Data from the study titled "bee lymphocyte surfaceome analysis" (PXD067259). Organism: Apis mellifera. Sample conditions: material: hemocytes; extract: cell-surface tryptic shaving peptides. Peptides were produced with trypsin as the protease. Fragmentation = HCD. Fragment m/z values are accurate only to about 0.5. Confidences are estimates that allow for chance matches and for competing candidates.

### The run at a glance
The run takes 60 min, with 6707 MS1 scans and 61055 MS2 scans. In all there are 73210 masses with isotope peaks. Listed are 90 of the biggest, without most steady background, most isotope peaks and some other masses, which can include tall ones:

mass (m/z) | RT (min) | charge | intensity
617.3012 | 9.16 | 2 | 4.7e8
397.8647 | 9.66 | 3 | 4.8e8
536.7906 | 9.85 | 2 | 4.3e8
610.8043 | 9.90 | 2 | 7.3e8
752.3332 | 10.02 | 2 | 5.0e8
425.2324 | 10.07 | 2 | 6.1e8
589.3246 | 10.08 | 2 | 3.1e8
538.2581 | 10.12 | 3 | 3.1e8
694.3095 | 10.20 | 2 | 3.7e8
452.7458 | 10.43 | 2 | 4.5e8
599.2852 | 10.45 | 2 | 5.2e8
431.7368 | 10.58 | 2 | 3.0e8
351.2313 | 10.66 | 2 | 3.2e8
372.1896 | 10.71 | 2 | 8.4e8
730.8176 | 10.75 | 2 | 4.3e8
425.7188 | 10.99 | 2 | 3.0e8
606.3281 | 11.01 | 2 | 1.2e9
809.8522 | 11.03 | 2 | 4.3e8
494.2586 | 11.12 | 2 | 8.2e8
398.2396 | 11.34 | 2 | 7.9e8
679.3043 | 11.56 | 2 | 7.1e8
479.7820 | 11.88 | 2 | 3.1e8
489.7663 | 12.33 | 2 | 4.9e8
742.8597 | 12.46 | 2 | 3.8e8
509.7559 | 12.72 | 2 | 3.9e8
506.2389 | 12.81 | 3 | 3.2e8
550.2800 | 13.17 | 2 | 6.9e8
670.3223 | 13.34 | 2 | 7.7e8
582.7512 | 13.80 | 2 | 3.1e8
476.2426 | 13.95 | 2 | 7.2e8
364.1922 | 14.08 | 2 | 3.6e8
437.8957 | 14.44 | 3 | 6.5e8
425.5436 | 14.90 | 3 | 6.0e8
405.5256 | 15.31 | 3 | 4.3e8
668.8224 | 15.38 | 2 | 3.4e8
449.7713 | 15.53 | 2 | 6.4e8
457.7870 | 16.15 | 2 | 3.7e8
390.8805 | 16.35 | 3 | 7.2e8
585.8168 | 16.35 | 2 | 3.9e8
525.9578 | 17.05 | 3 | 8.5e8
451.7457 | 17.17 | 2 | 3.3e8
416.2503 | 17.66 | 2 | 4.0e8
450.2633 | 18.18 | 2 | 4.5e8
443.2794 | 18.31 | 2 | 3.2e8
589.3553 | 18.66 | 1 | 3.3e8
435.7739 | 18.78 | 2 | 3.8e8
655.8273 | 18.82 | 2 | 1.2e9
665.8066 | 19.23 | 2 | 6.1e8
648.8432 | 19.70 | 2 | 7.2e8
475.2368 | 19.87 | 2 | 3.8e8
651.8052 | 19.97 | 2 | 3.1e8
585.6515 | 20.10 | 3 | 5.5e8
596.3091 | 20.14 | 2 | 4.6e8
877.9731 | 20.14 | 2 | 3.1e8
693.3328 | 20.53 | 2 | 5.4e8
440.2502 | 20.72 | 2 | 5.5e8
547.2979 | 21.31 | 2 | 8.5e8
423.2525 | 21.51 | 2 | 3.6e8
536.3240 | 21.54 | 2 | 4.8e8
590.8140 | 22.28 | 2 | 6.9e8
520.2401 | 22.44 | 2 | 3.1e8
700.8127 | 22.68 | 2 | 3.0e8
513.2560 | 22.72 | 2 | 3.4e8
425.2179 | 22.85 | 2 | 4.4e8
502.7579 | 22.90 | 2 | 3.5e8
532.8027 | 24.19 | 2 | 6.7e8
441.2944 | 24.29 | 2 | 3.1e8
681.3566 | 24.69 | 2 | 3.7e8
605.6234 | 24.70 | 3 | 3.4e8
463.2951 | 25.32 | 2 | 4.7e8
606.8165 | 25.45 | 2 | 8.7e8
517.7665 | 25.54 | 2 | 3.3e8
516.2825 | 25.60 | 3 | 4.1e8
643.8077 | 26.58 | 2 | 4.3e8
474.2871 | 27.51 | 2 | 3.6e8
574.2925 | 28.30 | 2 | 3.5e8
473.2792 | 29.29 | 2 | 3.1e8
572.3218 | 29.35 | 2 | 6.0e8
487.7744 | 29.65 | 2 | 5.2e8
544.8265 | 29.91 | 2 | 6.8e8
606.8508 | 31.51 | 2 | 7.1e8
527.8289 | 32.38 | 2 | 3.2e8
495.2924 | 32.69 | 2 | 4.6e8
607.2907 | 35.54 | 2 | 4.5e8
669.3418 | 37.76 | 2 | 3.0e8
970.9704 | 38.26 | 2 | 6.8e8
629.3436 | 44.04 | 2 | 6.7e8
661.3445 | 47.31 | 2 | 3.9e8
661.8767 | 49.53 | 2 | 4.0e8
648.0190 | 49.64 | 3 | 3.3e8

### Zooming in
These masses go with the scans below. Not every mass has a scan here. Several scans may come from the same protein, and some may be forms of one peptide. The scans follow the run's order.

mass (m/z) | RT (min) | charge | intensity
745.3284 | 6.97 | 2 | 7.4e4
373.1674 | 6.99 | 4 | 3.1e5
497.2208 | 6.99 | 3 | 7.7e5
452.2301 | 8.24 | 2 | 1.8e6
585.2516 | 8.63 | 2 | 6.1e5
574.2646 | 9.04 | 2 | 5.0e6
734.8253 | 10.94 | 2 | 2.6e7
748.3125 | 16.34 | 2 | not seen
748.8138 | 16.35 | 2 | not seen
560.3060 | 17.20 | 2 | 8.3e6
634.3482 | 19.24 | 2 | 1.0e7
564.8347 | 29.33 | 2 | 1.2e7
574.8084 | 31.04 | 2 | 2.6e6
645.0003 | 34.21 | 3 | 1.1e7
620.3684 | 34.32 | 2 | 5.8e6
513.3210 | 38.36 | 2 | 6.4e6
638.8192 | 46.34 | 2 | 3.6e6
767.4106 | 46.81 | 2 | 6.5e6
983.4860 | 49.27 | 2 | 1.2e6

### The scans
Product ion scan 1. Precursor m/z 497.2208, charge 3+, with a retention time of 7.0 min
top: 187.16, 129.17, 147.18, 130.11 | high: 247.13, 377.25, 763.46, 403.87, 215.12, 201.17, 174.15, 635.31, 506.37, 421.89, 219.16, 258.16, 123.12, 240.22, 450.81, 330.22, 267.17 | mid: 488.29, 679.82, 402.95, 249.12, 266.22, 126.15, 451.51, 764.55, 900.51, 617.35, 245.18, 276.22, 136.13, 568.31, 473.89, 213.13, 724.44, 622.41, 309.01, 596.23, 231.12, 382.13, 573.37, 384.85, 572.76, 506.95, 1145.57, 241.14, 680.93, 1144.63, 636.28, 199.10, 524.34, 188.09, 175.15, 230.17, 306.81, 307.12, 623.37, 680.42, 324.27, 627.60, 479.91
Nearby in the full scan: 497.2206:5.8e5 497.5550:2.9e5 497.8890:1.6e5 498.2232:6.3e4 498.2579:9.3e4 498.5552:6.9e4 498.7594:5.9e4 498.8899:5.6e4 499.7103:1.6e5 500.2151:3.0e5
ID: MDVDEHKEETEK [99%]
Protein: Myoneurin isoform X2 (552675, A0A7M7R9A3)
Fragment matches: 129.17 y1-H2O+, 147.18 y1+, 219.16 a2+, 247.13 b2+, 258.16 y2-H2O+, 276.22 y2+, 377.25 y3+, 450.81 y7++, 488.29 y4-H2O+, 506.37 y4+, 572.76 y9++, 617.35 y5-H2O+, 622.41 y10++, 635.31 y5+, 636.28 y5+ isotope, 679.82 y11++, 763.46 y6+, 764.55 y6+ isotope, 900.51 y7+, 1144.63 y9+

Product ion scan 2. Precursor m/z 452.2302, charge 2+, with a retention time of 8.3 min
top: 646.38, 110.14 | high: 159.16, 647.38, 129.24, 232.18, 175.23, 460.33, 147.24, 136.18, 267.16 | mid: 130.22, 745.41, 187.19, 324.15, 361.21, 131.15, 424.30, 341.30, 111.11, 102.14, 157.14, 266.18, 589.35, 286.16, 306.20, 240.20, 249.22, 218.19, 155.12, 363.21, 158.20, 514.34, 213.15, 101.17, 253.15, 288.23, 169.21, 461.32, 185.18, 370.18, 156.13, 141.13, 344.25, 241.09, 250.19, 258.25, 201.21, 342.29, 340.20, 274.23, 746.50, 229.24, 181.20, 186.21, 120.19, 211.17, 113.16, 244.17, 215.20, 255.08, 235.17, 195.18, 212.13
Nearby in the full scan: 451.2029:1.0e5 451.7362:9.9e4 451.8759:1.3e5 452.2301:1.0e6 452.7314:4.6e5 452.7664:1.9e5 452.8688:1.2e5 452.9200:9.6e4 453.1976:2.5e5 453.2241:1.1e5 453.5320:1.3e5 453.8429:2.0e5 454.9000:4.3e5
ID: ASVGEVEGR [99%]
Protein: Myoneurin isoform X2 (552675, A0A7M7R9A3)
Fragment matches: 141.13 b2-H2O+, 157.14 y1-H2O+, 159.16 b2+, 175.23 y1+, 215.20 y2-NH3+, 232.18 y2+, 240.20 b3-H2O+, 258.25 b3+, 344.25 y3-NH3+, 361.21 y3+, 460.33 y4+, 461.32 y4+ isotope, 589.35 y5+, 646.38 y6+, 647.38 y6+ isotope, 745.41 y7+, 746.50 y7+ isotope

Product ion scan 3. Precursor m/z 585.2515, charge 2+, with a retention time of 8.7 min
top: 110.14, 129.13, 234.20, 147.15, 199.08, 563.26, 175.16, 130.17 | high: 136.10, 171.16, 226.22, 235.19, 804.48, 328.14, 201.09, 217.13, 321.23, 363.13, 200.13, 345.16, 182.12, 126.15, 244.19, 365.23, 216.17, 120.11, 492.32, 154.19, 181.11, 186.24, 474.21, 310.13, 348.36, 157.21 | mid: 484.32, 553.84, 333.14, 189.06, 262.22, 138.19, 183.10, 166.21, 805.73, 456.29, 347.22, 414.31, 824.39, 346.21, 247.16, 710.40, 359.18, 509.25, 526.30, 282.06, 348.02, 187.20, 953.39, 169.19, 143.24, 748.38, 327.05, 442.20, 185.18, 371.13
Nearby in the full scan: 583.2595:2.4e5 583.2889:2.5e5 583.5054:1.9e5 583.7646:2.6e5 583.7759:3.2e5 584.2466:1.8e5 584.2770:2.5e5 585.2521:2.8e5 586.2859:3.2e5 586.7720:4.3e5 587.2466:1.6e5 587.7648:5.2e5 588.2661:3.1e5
ID: ESENFAEESK [99%]
Protein: Myoneurin isoform X2 (552675, A0A7M7R9A3)
Fragment matches: 120.11 immonium F, 129.13 y1-H2O+, 147.15 y1+, 189.06 a2+, 199.08 b2-H2O+, 216.17 y2-H2O+, 217.13 b2+, 234.20 y2+, 328.14 b3-H2O+, 363.13 y3+, 442.20 b4-H2O+, 474.21 y4-H2O+, 492.32 y4+, 563.26 y5+, 710.40 y6+, 824.39 y7+, 953.39 y8+

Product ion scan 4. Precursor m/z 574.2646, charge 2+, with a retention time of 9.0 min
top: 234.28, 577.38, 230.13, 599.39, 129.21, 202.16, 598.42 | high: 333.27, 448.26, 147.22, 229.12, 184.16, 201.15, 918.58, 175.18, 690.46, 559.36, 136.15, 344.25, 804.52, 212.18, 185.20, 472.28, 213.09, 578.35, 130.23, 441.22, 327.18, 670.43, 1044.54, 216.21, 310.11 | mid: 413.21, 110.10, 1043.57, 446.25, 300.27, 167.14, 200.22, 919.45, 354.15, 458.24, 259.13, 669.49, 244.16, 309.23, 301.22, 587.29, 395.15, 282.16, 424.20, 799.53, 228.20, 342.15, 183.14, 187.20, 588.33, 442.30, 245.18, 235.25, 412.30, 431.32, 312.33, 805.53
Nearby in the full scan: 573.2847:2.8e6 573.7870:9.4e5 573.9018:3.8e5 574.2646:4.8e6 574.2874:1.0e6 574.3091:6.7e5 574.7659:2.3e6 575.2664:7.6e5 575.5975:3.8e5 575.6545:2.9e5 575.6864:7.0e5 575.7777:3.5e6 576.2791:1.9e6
ID: NDNNIEDVSK [99%]
Protein: Myoneurin isoform X2 (552675, A0A7M7R9A3)
Fragment matches: 129.21 y1-H2O+, 147.22 y1+, 202.16 a2+, 212.18 b2-H2O+, 216.21 y2-H2O+, 230.13 b2+, 234.28 y2+, 327.18 b3-NH3+, 333.27 y3+, 344.25 b3+, 431.32 y4-NH3+, 441.22 b4-NH3+, 448.26 y4+, 458.24 b4+, 577.38 y5+, 578.35 y5+ isotope, 690.46 y6+, 804.52 y7+, 805.53 y7+ isotope, 918.58 y8+, 919.45 y8+ isotope

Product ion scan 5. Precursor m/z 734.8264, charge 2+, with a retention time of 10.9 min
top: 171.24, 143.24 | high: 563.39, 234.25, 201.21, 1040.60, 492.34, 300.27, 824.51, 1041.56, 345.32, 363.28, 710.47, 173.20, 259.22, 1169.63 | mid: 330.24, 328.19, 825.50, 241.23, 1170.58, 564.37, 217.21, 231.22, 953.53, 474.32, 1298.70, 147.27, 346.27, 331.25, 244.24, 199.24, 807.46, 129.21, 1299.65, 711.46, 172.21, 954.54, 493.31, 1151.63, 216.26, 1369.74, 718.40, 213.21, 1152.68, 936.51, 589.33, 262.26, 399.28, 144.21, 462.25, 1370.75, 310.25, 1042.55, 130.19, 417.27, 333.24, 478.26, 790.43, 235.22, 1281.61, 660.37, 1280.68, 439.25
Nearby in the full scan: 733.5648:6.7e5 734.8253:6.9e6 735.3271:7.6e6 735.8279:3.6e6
Relative to scan 3, the neutral mass is about 299.15 Da heavier. Shared peaks include scan 3's y1+, y2+, y3+, y4+, y5+, y6+, y7+ and y8+.
ID: VAEESENFAEESK [99%]
Protein: Myoneurin isoform X2 (552675, A0A7M7R9A3)
Fragment matches: 129.21 y1-H2O+, 143.24 a2+, 147.27 y1+, 171.24 b2+, 216.26 y2-H2O+, 217.21 y2-NH3+, 234.25 y2+, 300.27 b3+, 345.32 y3-H2O+, 363.28 y3+, 474.32 y4-H2O+, 492.34 y4+, 493.31 y4+ isotope, 563.39 y5+, 564.37 y5+ isotope, 710.47 y6+, 711.46 y6+ isotope, 807.46 y7-NH3+, 824.51 y7+, 825.50 y7+ isotope, 936.51 y8-NH3+, 953.53 y8+, 954.54 y8+ isotope, 1040.60 y9+, 1041.56 y9+ isotope, 1151.63 y10-H2O+, 1169.63 y10+, 1170.58 y10+ isotope, 1280.68 y11-H2O+, 1281.61 y11-NH3+, 1298.70 y11+, 1299.65 y11+ isotope, 1369.74 y12+, 1370.75 y12+ isotope

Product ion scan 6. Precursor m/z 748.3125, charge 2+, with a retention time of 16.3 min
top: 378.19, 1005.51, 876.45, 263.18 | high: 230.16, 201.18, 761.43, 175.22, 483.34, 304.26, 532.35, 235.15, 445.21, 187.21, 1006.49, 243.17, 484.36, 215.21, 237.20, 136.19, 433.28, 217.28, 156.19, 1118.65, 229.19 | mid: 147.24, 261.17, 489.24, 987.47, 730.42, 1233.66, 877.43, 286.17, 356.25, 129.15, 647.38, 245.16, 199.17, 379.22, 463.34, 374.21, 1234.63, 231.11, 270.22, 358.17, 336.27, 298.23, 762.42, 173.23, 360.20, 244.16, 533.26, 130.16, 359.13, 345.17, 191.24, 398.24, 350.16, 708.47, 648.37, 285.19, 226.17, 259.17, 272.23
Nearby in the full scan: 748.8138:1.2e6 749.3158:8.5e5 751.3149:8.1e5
ID: FDDLEDNDVEER [99%]
Protein: Uncharacterized protein LOC100577885 (100577885, A0A7M7GDV8)
Fragment matches: 175.22 y1+, 235.15 a2+, 245.16 b2-H2O+, 263.18 b2+, 304.26 y2+, 350.16 a3+, 360.20 b3-H2O+, 378.19 b3+, 379.22 b3+ isotope, 433.28 y3+, 463.34 a4+, 532.35 y4+, 533.26 y4+ isotope, 647.38 y5+, 761.43 y6+, 762.42 y6+ isotope, 876.45 y7+, 877.43 y7+ isotope, 987.47 y8-H2O+, 1005.51 y8+, 1006.49 y8+ isotope, 1118.65 y9+, 1233.66 y10+, 1234.63 y10+ isotope

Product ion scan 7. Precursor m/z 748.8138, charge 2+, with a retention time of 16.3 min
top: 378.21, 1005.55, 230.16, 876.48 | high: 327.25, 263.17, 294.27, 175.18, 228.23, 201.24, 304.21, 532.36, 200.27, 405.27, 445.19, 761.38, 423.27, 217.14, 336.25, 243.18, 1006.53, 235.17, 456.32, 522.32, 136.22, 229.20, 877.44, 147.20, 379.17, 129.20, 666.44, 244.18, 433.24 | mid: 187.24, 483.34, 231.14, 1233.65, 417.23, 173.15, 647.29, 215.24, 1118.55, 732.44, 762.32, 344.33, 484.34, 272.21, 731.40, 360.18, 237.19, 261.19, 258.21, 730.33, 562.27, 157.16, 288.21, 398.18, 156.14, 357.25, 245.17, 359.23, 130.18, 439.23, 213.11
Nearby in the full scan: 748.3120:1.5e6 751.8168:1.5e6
ID: FDDLEDNDVEER as its M+1 isotope [99%]
Protein: Uncharacterized protein LOC100577885 (100577885, A0A7M7GDV8)
Fragment matches: 157.16 y1-H2O+, 175.18 y1+, 235.17 a2+, 263.17 b2+, 304.21 y2+, 360.18 b3-H2O+, 378.21 b3+, 379.17 b3+ isotope, 433.24 y3+, 532.36 y4+, 647.29 y5+, 761.38 y6+, 762.32 y6+ isotope, 876.48 y7+, 877.44 y7+ isotope, 1005.55 y8+, 1006.53 y8+ isotope, 1118.55 y9+, 1233.65 y10+

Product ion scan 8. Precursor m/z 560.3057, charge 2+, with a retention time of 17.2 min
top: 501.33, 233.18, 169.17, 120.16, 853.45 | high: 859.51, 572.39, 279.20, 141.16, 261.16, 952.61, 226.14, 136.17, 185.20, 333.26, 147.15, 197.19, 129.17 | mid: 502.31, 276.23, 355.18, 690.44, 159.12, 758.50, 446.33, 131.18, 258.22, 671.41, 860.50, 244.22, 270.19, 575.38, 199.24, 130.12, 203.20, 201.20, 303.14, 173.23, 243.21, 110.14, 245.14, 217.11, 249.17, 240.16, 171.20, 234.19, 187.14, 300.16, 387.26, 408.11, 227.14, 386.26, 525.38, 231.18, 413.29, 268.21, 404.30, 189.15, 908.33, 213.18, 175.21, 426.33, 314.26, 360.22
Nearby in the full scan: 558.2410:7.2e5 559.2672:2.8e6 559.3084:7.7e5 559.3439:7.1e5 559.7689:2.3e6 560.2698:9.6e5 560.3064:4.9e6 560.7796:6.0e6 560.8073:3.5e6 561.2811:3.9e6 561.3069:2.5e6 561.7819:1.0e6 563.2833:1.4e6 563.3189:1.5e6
ID: LFTSVAPQEK [99%]
Protein: Uncharacterized protein LOC552843 (LOC552843, A0A7M7RDU4)
Fragment matches: 120.16 immonium F, 129.17 y1-H2O+, 147.15 y1+, 233.18 a2+, 243.21 b2-H2O+, 258.22 y2-H2O+, 261.16 b2+, 276.23 y2+, 386.26 y3-H2O+, 387.26 y3-NH3+, 404.30 y3+, 501.33 y4+, 502.31 y4+ isotope, 572.39 y5+, 671.41 y6+, 758.50 y7+, 859.51 y8+, 860.50 y8+ isotope

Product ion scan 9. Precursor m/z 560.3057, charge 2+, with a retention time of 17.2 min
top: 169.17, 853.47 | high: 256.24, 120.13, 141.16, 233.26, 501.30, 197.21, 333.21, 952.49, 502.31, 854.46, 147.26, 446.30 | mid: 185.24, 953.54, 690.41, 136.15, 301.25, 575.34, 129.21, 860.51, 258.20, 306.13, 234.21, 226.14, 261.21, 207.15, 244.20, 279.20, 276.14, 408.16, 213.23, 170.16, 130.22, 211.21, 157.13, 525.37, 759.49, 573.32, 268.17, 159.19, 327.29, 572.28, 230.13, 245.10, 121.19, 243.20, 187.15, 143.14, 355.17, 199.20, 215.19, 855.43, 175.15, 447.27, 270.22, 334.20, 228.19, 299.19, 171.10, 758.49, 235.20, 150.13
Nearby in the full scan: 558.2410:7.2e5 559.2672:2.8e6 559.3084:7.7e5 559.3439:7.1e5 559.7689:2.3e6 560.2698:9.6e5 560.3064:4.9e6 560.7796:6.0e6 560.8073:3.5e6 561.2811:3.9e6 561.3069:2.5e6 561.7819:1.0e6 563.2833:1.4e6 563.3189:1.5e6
Same precursor as scan 8 and at about the same time. The peaks in common include that scan's b2+, y1+, y2+, y4+, y5+ and y7+.
ID: LFTSVAPQEK [99%]
Protein: Uncharacterized protein LOC552843 (LOC552843, A0A7M7RDU4)
Fragment matches: 120.13 immonium F, 147.26 y1+, 233.26 a2+, 243.20 b2-H2O+, 258.20 y2-H2O+, 261.21 b2+, 276.14 y2+, 501.30 y4+, 572.28 y5+, 758.49 y7+

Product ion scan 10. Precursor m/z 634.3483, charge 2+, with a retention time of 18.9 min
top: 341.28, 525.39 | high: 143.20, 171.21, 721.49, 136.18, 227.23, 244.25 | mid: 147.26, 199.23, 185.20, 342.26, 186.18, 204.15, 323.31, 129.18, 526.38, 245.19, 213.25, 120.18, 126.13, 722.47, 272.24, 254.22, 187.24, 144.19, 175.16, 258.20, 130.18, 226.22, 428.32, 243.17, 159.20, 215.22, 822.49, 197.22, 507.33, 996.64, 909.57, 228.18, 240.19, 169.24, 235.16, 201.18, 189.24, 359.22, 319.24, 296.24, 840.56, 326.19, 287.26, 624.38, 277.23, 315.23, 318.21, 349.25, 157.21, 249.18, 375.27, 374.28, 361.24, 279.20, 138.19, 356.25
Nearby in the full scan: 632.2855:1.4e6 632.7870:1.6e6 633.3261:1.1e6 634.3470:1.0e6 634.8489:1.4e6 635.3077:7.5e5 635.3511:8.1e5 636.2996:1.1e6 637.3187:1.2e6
ID: GLTSSTPVPSPPK [99%]
Protein: Myoneurin isoform X2 (552675, A0A7M7R9A3)
Fragment matches: 129.18 y1-H2O+, 143.20 a2+, 147.26 y1+, 171.21 b2+, 226.22 y2-H2O+, 227.23 y2-NH3+, 244.25 y2+ or a3+, 254.22 b3-H2O+, 272.24 b3+, 323.31 y3-H2O+, 341.28 y3+, 359.22 b4+, 361.24 y7++, 428.32 y4+ or b5-H2O+, 507.33 y5-H2O+, 525.39 y5+, 526.38 y5+ isotope, 624.38 y6+, 721.49 y7+, 722.47 y7+ isotope, 822.49 y8+ or b9-H2O+, 840.56 b9+, 909.57 y9+ or b10-H2O+, 996.64 y10+

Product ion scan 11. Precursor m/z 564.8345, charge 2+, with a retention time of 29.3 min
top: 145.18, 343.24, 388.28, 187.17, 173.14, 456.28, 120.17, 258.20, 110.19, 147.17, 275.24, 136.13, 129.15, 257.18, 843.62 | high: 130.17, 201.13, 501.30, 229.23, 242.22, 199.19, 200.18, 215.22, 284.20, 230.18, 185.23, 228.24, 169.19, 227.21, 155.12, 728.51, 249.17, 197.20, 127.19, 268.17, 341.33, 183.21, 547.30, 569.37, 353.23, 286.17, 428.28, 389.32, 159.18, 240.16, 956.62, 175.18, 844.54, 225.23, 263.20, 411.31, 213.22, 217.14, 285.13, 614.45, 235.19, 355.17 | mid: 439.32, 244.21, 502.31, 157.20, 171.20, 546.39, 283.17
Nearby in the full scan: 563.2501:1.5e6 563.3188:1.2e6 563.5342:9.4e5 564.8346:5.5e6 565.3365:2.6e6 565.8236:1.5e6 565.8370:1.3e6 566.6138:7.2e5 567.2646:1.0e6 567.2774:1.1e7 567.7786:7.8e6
ID: ATLDNLIIQK [99%]
Protein: Uncharacterized protein LOC552843 (LOC552843, A0A7M7RDU4)
Fragment matches: 129.15 y1-H2O+, 145.18 a2+, 147.17 y1+, 155.12 b2-H2O+, 173.14 b2+, 257.18 y2-H2O+, 258.20 a3+, 268.17 b3-H2O+, 275.24 y2+, 286.17 b3+, 388.28 y3+, 389.32 y3+ isotope, 501.30 y4+, 502.31 y4+ isotope, 614.45 y5+, 728.51 y6+, 843.62 y7+, 844.54 y7+ isotope, 956.62 y8+

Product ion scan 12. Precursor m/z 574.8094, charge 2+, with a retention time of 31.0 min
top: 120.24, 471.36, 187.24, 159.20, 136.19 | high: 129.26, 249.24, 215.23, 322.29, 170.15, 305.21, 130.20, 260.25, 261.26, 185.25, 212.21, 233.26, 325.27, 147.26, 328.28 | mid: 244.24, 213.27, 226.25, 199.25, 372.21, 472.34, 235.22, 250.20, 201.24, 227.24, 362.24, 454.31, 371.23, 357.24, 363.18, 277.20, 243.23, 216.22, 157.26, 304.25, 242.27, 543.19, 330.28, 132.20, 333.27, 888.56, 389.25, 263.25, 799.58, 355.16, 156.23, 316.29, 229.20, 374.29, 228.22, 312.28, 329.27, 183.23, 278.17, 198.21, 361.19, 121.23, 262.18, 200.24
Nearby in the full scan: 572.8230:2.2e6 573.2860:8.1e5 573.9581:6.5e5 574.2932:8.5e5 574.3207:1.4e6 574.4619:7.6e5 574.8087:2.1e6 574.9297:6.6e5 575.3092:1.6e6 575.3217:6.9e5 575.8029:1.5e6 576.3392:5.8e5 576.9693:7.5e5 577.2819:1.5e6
ID: WYNTIPNLK [85%]
Protein: Uncharacterized protein LOC552843 (LOC552843, A0A7M7RDU4)
Fragment matches: 129.26 y1-H2O+, 136.19 immonium Y, 147.26 y1+, 242.27 y2-H2O+, 243.23 y2-NH3+, 260.25 y2+, 322.29 a2+, 357.24 y3-NH3+, 374.29 y3+, 471.36 y4+, 472.34 y4+ isotope, 799.58 y7+

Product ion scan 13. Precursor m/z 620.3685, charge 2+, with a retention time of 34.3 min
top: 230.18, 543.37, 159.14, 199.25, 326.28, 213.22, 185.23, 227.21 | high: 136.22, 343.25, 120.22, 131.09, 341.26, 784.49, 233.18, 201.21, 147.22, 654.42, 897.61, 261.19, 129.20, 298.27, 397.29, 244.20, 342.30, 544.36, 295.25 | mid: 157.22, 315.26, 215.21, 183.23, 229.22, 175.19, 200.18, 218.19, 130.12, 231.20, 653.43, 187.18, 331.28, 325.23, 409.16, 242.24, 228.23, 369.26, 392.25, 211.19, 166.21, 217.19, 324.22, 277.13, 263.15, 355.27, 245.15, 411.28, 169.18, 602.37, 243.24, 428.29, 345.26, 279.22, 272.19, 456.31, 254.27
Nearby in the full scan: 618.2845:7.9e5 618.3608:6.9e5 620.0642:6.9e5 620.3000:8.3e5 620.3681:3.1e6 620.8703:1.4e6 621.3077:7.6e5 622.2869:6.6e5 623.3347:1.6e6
ID: SAALLLQPDLAK [99%]
Protein: Uncharacterized protein LOC552843 (LOC552843, A0A7M7RDU4)
Fragment matches: 129.20 y1-H2O+, 131.09 a2+, 147.22 y1+, 159.14 b2+, 201.21 y2-NH3+, 218.19 y2+, 230.18 b3+, 315.26 a4+, 325.23 b4-H2O+, 331.28 y3+, 343.25 b4+, 428.29 y4-H2O+ or a5+, 456.31 b5+, 543.37 y5+, 544.36 y5+ isotope, 653.43 y6-H2O+, 654.42 y6-NH3+, 784.49 y7+, 897.61 y8+

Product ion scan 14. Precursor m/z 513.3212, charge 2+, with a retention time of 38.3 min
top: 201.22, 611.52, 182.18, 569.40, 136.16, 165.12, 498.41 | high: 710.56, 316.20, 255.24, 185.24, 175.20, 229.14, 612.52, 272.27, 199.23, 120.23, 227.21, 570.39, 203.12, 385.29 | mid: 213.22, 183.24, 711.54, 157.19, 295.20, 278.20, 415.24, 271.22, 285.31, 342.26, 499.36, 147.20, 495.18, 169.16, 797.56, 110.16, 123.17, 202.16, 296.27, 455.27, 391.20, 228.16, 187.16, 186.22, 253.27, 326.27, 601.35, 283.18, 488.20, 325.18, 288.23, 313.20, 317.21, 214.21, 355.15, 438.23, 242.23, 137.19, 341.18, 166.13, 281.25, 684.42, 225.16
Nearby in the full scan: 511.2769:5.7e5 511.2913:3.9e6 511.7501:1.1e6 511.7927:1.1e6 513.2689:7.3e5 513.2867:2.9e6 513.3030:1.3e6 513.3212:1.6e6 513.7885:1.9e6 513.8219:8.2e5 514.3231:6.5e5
ID: SDIVLIIPR [99%]
Protein: Uncharacterized protein LOC552843 (LOC552843, A0A7M7RDU4)
Fragment matches: 157.19 y1-H2O+, 175.20 y1+, 203.12 b2+, 255.24 y2-NH3+, 272.27 y2+, 288.23 a3+, 316.20 b3+, 385.29 y3+, 415.24 b4+, 498.41 y4+, 499.36 y4+ isotope, 611.52 y5+, 612.52 y5+ isotope, 710.56 y6+, 711.54 y6+ isotope

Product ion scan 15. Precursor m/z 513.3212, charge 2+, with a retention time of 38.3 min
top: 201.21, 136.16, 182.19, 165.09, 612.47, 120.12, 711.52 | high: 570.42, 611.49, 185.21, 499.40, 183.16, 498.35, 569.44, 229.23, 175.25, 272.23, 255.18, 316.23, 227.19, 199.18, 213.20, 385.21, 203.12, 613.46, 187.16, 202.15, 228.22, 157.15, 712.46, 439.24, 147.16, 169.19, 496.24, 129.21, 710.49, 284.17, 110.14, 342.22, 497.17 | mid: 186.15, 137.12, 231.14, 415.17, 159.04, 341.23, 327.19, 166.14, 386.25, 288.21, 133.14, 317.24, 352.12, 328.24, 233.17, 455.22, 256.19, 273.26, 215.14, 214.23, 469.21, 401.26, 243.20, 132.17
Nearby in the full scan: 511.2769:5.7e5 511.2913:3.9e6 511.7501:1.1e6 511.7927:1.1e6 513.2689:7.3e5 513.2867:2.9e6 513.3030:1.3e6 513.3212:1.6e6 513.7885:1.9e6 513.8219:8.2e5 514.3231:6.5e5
Same precursor as scan 14 and at about the same time. The peaks in common include scan 14's b3+, b4+, y1+, y2+, y3+, y4+, y5+ and y6+.
ID: SDIVLIIPR [99%]
Protein: Uncharacterized protein LOC552843 (LOC552843, A0A7M7RDU4)
Fragment matches: 157.15 y1-H2O+, 175.25 y1+, 203.12 b2+, 272.23 y2+, 288.21 a3+, 316.23 b3+, 385.21 y3+, 415.17 b4+, 498.35 y4+, 611.49 y5+, 710.49 y6+

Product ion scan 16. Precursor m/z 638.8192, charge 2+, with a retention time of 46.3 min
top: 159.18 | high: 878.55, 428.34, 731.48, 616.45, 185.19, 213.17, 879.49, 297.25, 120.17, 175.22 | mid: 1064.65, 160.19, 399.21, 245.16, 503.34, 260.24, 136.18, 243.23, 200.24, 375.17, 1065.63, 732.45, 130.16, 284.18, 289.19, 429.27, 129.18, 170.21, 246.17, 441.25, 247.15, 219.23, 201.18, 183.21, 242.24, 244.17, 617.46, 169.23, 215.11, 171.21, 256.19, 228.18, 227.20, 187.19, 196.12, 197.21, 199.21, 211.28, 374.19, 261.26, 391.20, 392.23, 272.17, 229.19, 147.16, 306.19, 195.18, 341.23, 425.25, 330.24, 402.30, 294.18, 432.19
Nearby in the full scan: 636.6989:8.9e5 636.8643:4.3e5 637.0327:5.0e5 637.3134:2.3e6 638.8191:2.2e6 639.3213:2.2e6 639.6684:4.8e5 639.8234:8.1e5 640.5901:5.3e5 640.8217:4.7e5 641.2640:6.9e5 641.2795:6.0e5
ID: DPWFDLTLNR [99%]
Protein: Uncharacterized protein LOC552843 (LOC552843, A0A7M7RDU4)
Fragment matches: 120.17 immonium F, 159.18 immonium W, 175.22 y1+, 185.19 a2+, 195.18 b2-H2O+, 196.12 b2-NH3+, 213.17 b2+, 272.17 y2-NH3+, 289.19 y2+, 399.21 b3+, 402.30 y3+, 503.34 y4+, 616.45 y5+, 617.46 y5+ isotope, 731.48 y6+, 732.45 y6+ isotope, 878.55 y7+, 879.49 y7+ isotope, 1064.65 y8+, 1065.63 y8+ isotope

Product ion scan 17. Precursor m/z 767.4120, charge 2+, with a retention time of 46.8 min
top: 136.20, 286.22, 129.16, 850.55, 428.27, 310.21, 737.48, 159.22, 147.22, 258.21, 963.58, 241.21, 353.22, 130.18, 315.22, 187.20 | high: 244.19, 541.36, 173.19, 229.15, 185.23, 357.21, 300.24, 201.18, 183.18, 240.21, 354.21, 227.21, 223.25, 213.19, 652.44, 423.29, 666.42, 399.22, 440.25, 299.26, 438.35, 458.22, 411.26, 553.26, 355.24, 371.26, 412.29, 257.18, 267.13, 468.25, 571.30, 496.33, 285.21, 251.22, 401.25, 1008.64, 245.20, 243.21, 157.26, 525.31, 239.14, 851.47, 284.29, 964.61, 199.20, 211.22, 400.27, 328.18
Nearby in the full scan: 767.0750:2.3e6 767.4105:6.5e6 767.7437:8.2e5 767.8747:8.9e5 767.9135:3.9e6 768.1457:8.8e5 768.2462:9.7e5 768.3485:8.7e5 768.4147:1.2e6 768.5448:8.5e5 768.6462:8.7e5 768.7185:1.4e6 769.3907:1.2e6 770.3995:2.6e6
ID: GDLDGLILANEIYK [99%]
Protein: Uncharacterized protein LOC552843 (LOC552843, A0A7M7RDU4)
Fragment matches: 129.16 y1-H2O+, 136.20 immonium Y, 147.22 y1+, 173.19 b2+, 258.21 a3+, 286.22 b3+, 310.21 y2+, 401.25 b4+, 423.29 y3+, 440.25 b5-H2O+, 458.22 b5+, 571.30 b6+, 666.42 y5+, 737.48 y6+, 850.55 y7+, 851.47 y7+ isotope, 963.58 y8+

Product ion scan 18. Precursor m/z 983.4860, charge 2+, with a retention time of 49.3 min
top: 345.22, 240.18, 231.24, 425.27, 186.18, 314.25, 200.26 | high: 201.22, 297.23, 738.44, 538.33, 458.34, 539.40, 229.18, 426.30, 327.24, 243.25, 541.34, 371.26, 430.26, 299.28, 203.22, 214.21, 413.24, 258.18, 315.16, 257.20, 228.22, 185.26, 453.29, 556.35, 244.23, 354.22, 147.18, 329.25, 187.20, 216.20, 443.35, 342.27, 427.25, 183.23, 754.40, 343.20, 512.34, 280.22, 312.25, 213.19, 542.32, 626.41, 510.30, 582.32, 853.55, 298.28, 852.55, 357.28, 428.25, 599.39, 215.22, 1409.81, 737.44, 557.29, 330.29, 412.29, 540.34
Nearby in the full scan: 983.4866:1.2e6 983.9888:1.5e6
ID: TENIVNDVETLSFDEIK [90%]
Protein: Uncharacterized protein LOC552843 (LOC552843, A0A7M7RDU4)
Fragment matches: 147.18 y1+, 203.22 a2+, 213.19 b2-H2O+, 231.24 b2+, 327.24 b3-H2O+, 345.22 b3+, 458.34 b4+, 541.34 y9++, 738.44 y6+, 1409.81 y12+

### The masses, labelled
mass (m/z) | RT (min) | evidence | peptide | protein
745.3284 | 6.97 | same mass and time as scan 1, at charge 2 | MDVDEHKEETEK | Myoneurin isoform X2 (A0A7M7R9A3)
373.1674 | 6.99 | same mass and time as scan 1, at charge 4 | MDVDEHKEETEK | Myoneurin isoform X2 (A0A7M7R9A3)
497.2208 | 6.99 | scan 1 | MDVDEHKEETEK | Myoneurin isoform X2 (A0A7M7R9A3)
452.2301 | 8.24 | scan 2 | ASVGEVEGR | Myoneurin isoform X2 (A0A7M7R9A3)
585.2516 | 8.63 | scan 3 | ESENFAEESK | Myoneurin isoform X2 (A0A7M7R9A3)
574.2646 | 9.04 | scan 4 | NDNNIEDVSK | Myoneurin isoform X2 (A0A7M7R9A3)
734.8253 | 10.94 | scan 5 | VAEESENFAEESK | Myoneurin isoform X2 (A0A7M7R9A3)
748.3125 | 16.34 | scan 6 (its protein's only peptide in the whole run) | FDDLEDNDVEER | Uncharacterized protein LOC100577885 (A0A7M7GDV8) (rests on one peptide)
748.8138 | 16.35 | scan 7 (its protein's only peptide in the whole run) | FDDLEDNDVEER as its M+1 isotope | Uncharacterized protein LOC100577885 (A0A7M7GDV8) (rests on one peptide)
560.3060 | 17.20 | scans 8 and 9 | LFTSVAPQEK | Uncharacterized protein LOC552843 (A0A7M7RDU4)
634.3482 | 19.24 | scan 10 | GLTSSTPVPSPPK | Myoneurin isoform X2 (A0A7M7R9A3)
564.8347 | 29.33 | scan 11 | ATLDNLIIQK | Uncharacterized protein LOC552843 (A0A7M7RDU4)
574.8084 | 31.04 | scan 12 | WYNTIPNLK | Uncharacterized protein LOC552843 (A0A7M7RDU4)
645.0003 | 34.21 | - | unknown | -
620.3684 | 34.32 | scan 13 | SAALLLQPDLAK | Uncharacterized protein LOC552843 (A0A7M7RDU4)
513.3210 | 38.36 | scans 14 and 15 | SDIVLIIPR | Uncharacterized protein LOC552843 (A0A7M7RDU4)
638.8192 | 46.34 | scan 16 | DPWFDLTLNR | Uncharacterized protein LOC552843 (A0A7M7RDU4)
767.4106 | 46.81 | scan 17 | GDLDGLILANEIYK | Uncharacterized protein LOC552843 (A0A7M7RDU4)
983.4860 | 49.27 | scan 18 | TENIVNDVETLSFDEIK | Uncharacterized protein LOC552843 (A0A7M7RDU4)

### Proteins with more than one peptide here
- Scans 1, 2, 3, 4, 5 and 10: 6 peptides of Myoneurin isoform X2 (552675, A0A7M7R9A3). These scans cover residues 10-19, 59-67, 76-88, 137-148 and 179-191 of its 243 residues.
- Scans 8, 9, 11, 12, 13, 14, 15, 16, 17 and 18: 8 peptides of Uncharacterized protein LOC552843 (LOC552843, A0A7M7RDU4). These scans cover residues 177-193, 349-371, 398-407, 414-435, 573-581 and 618-627 of its 824 residues.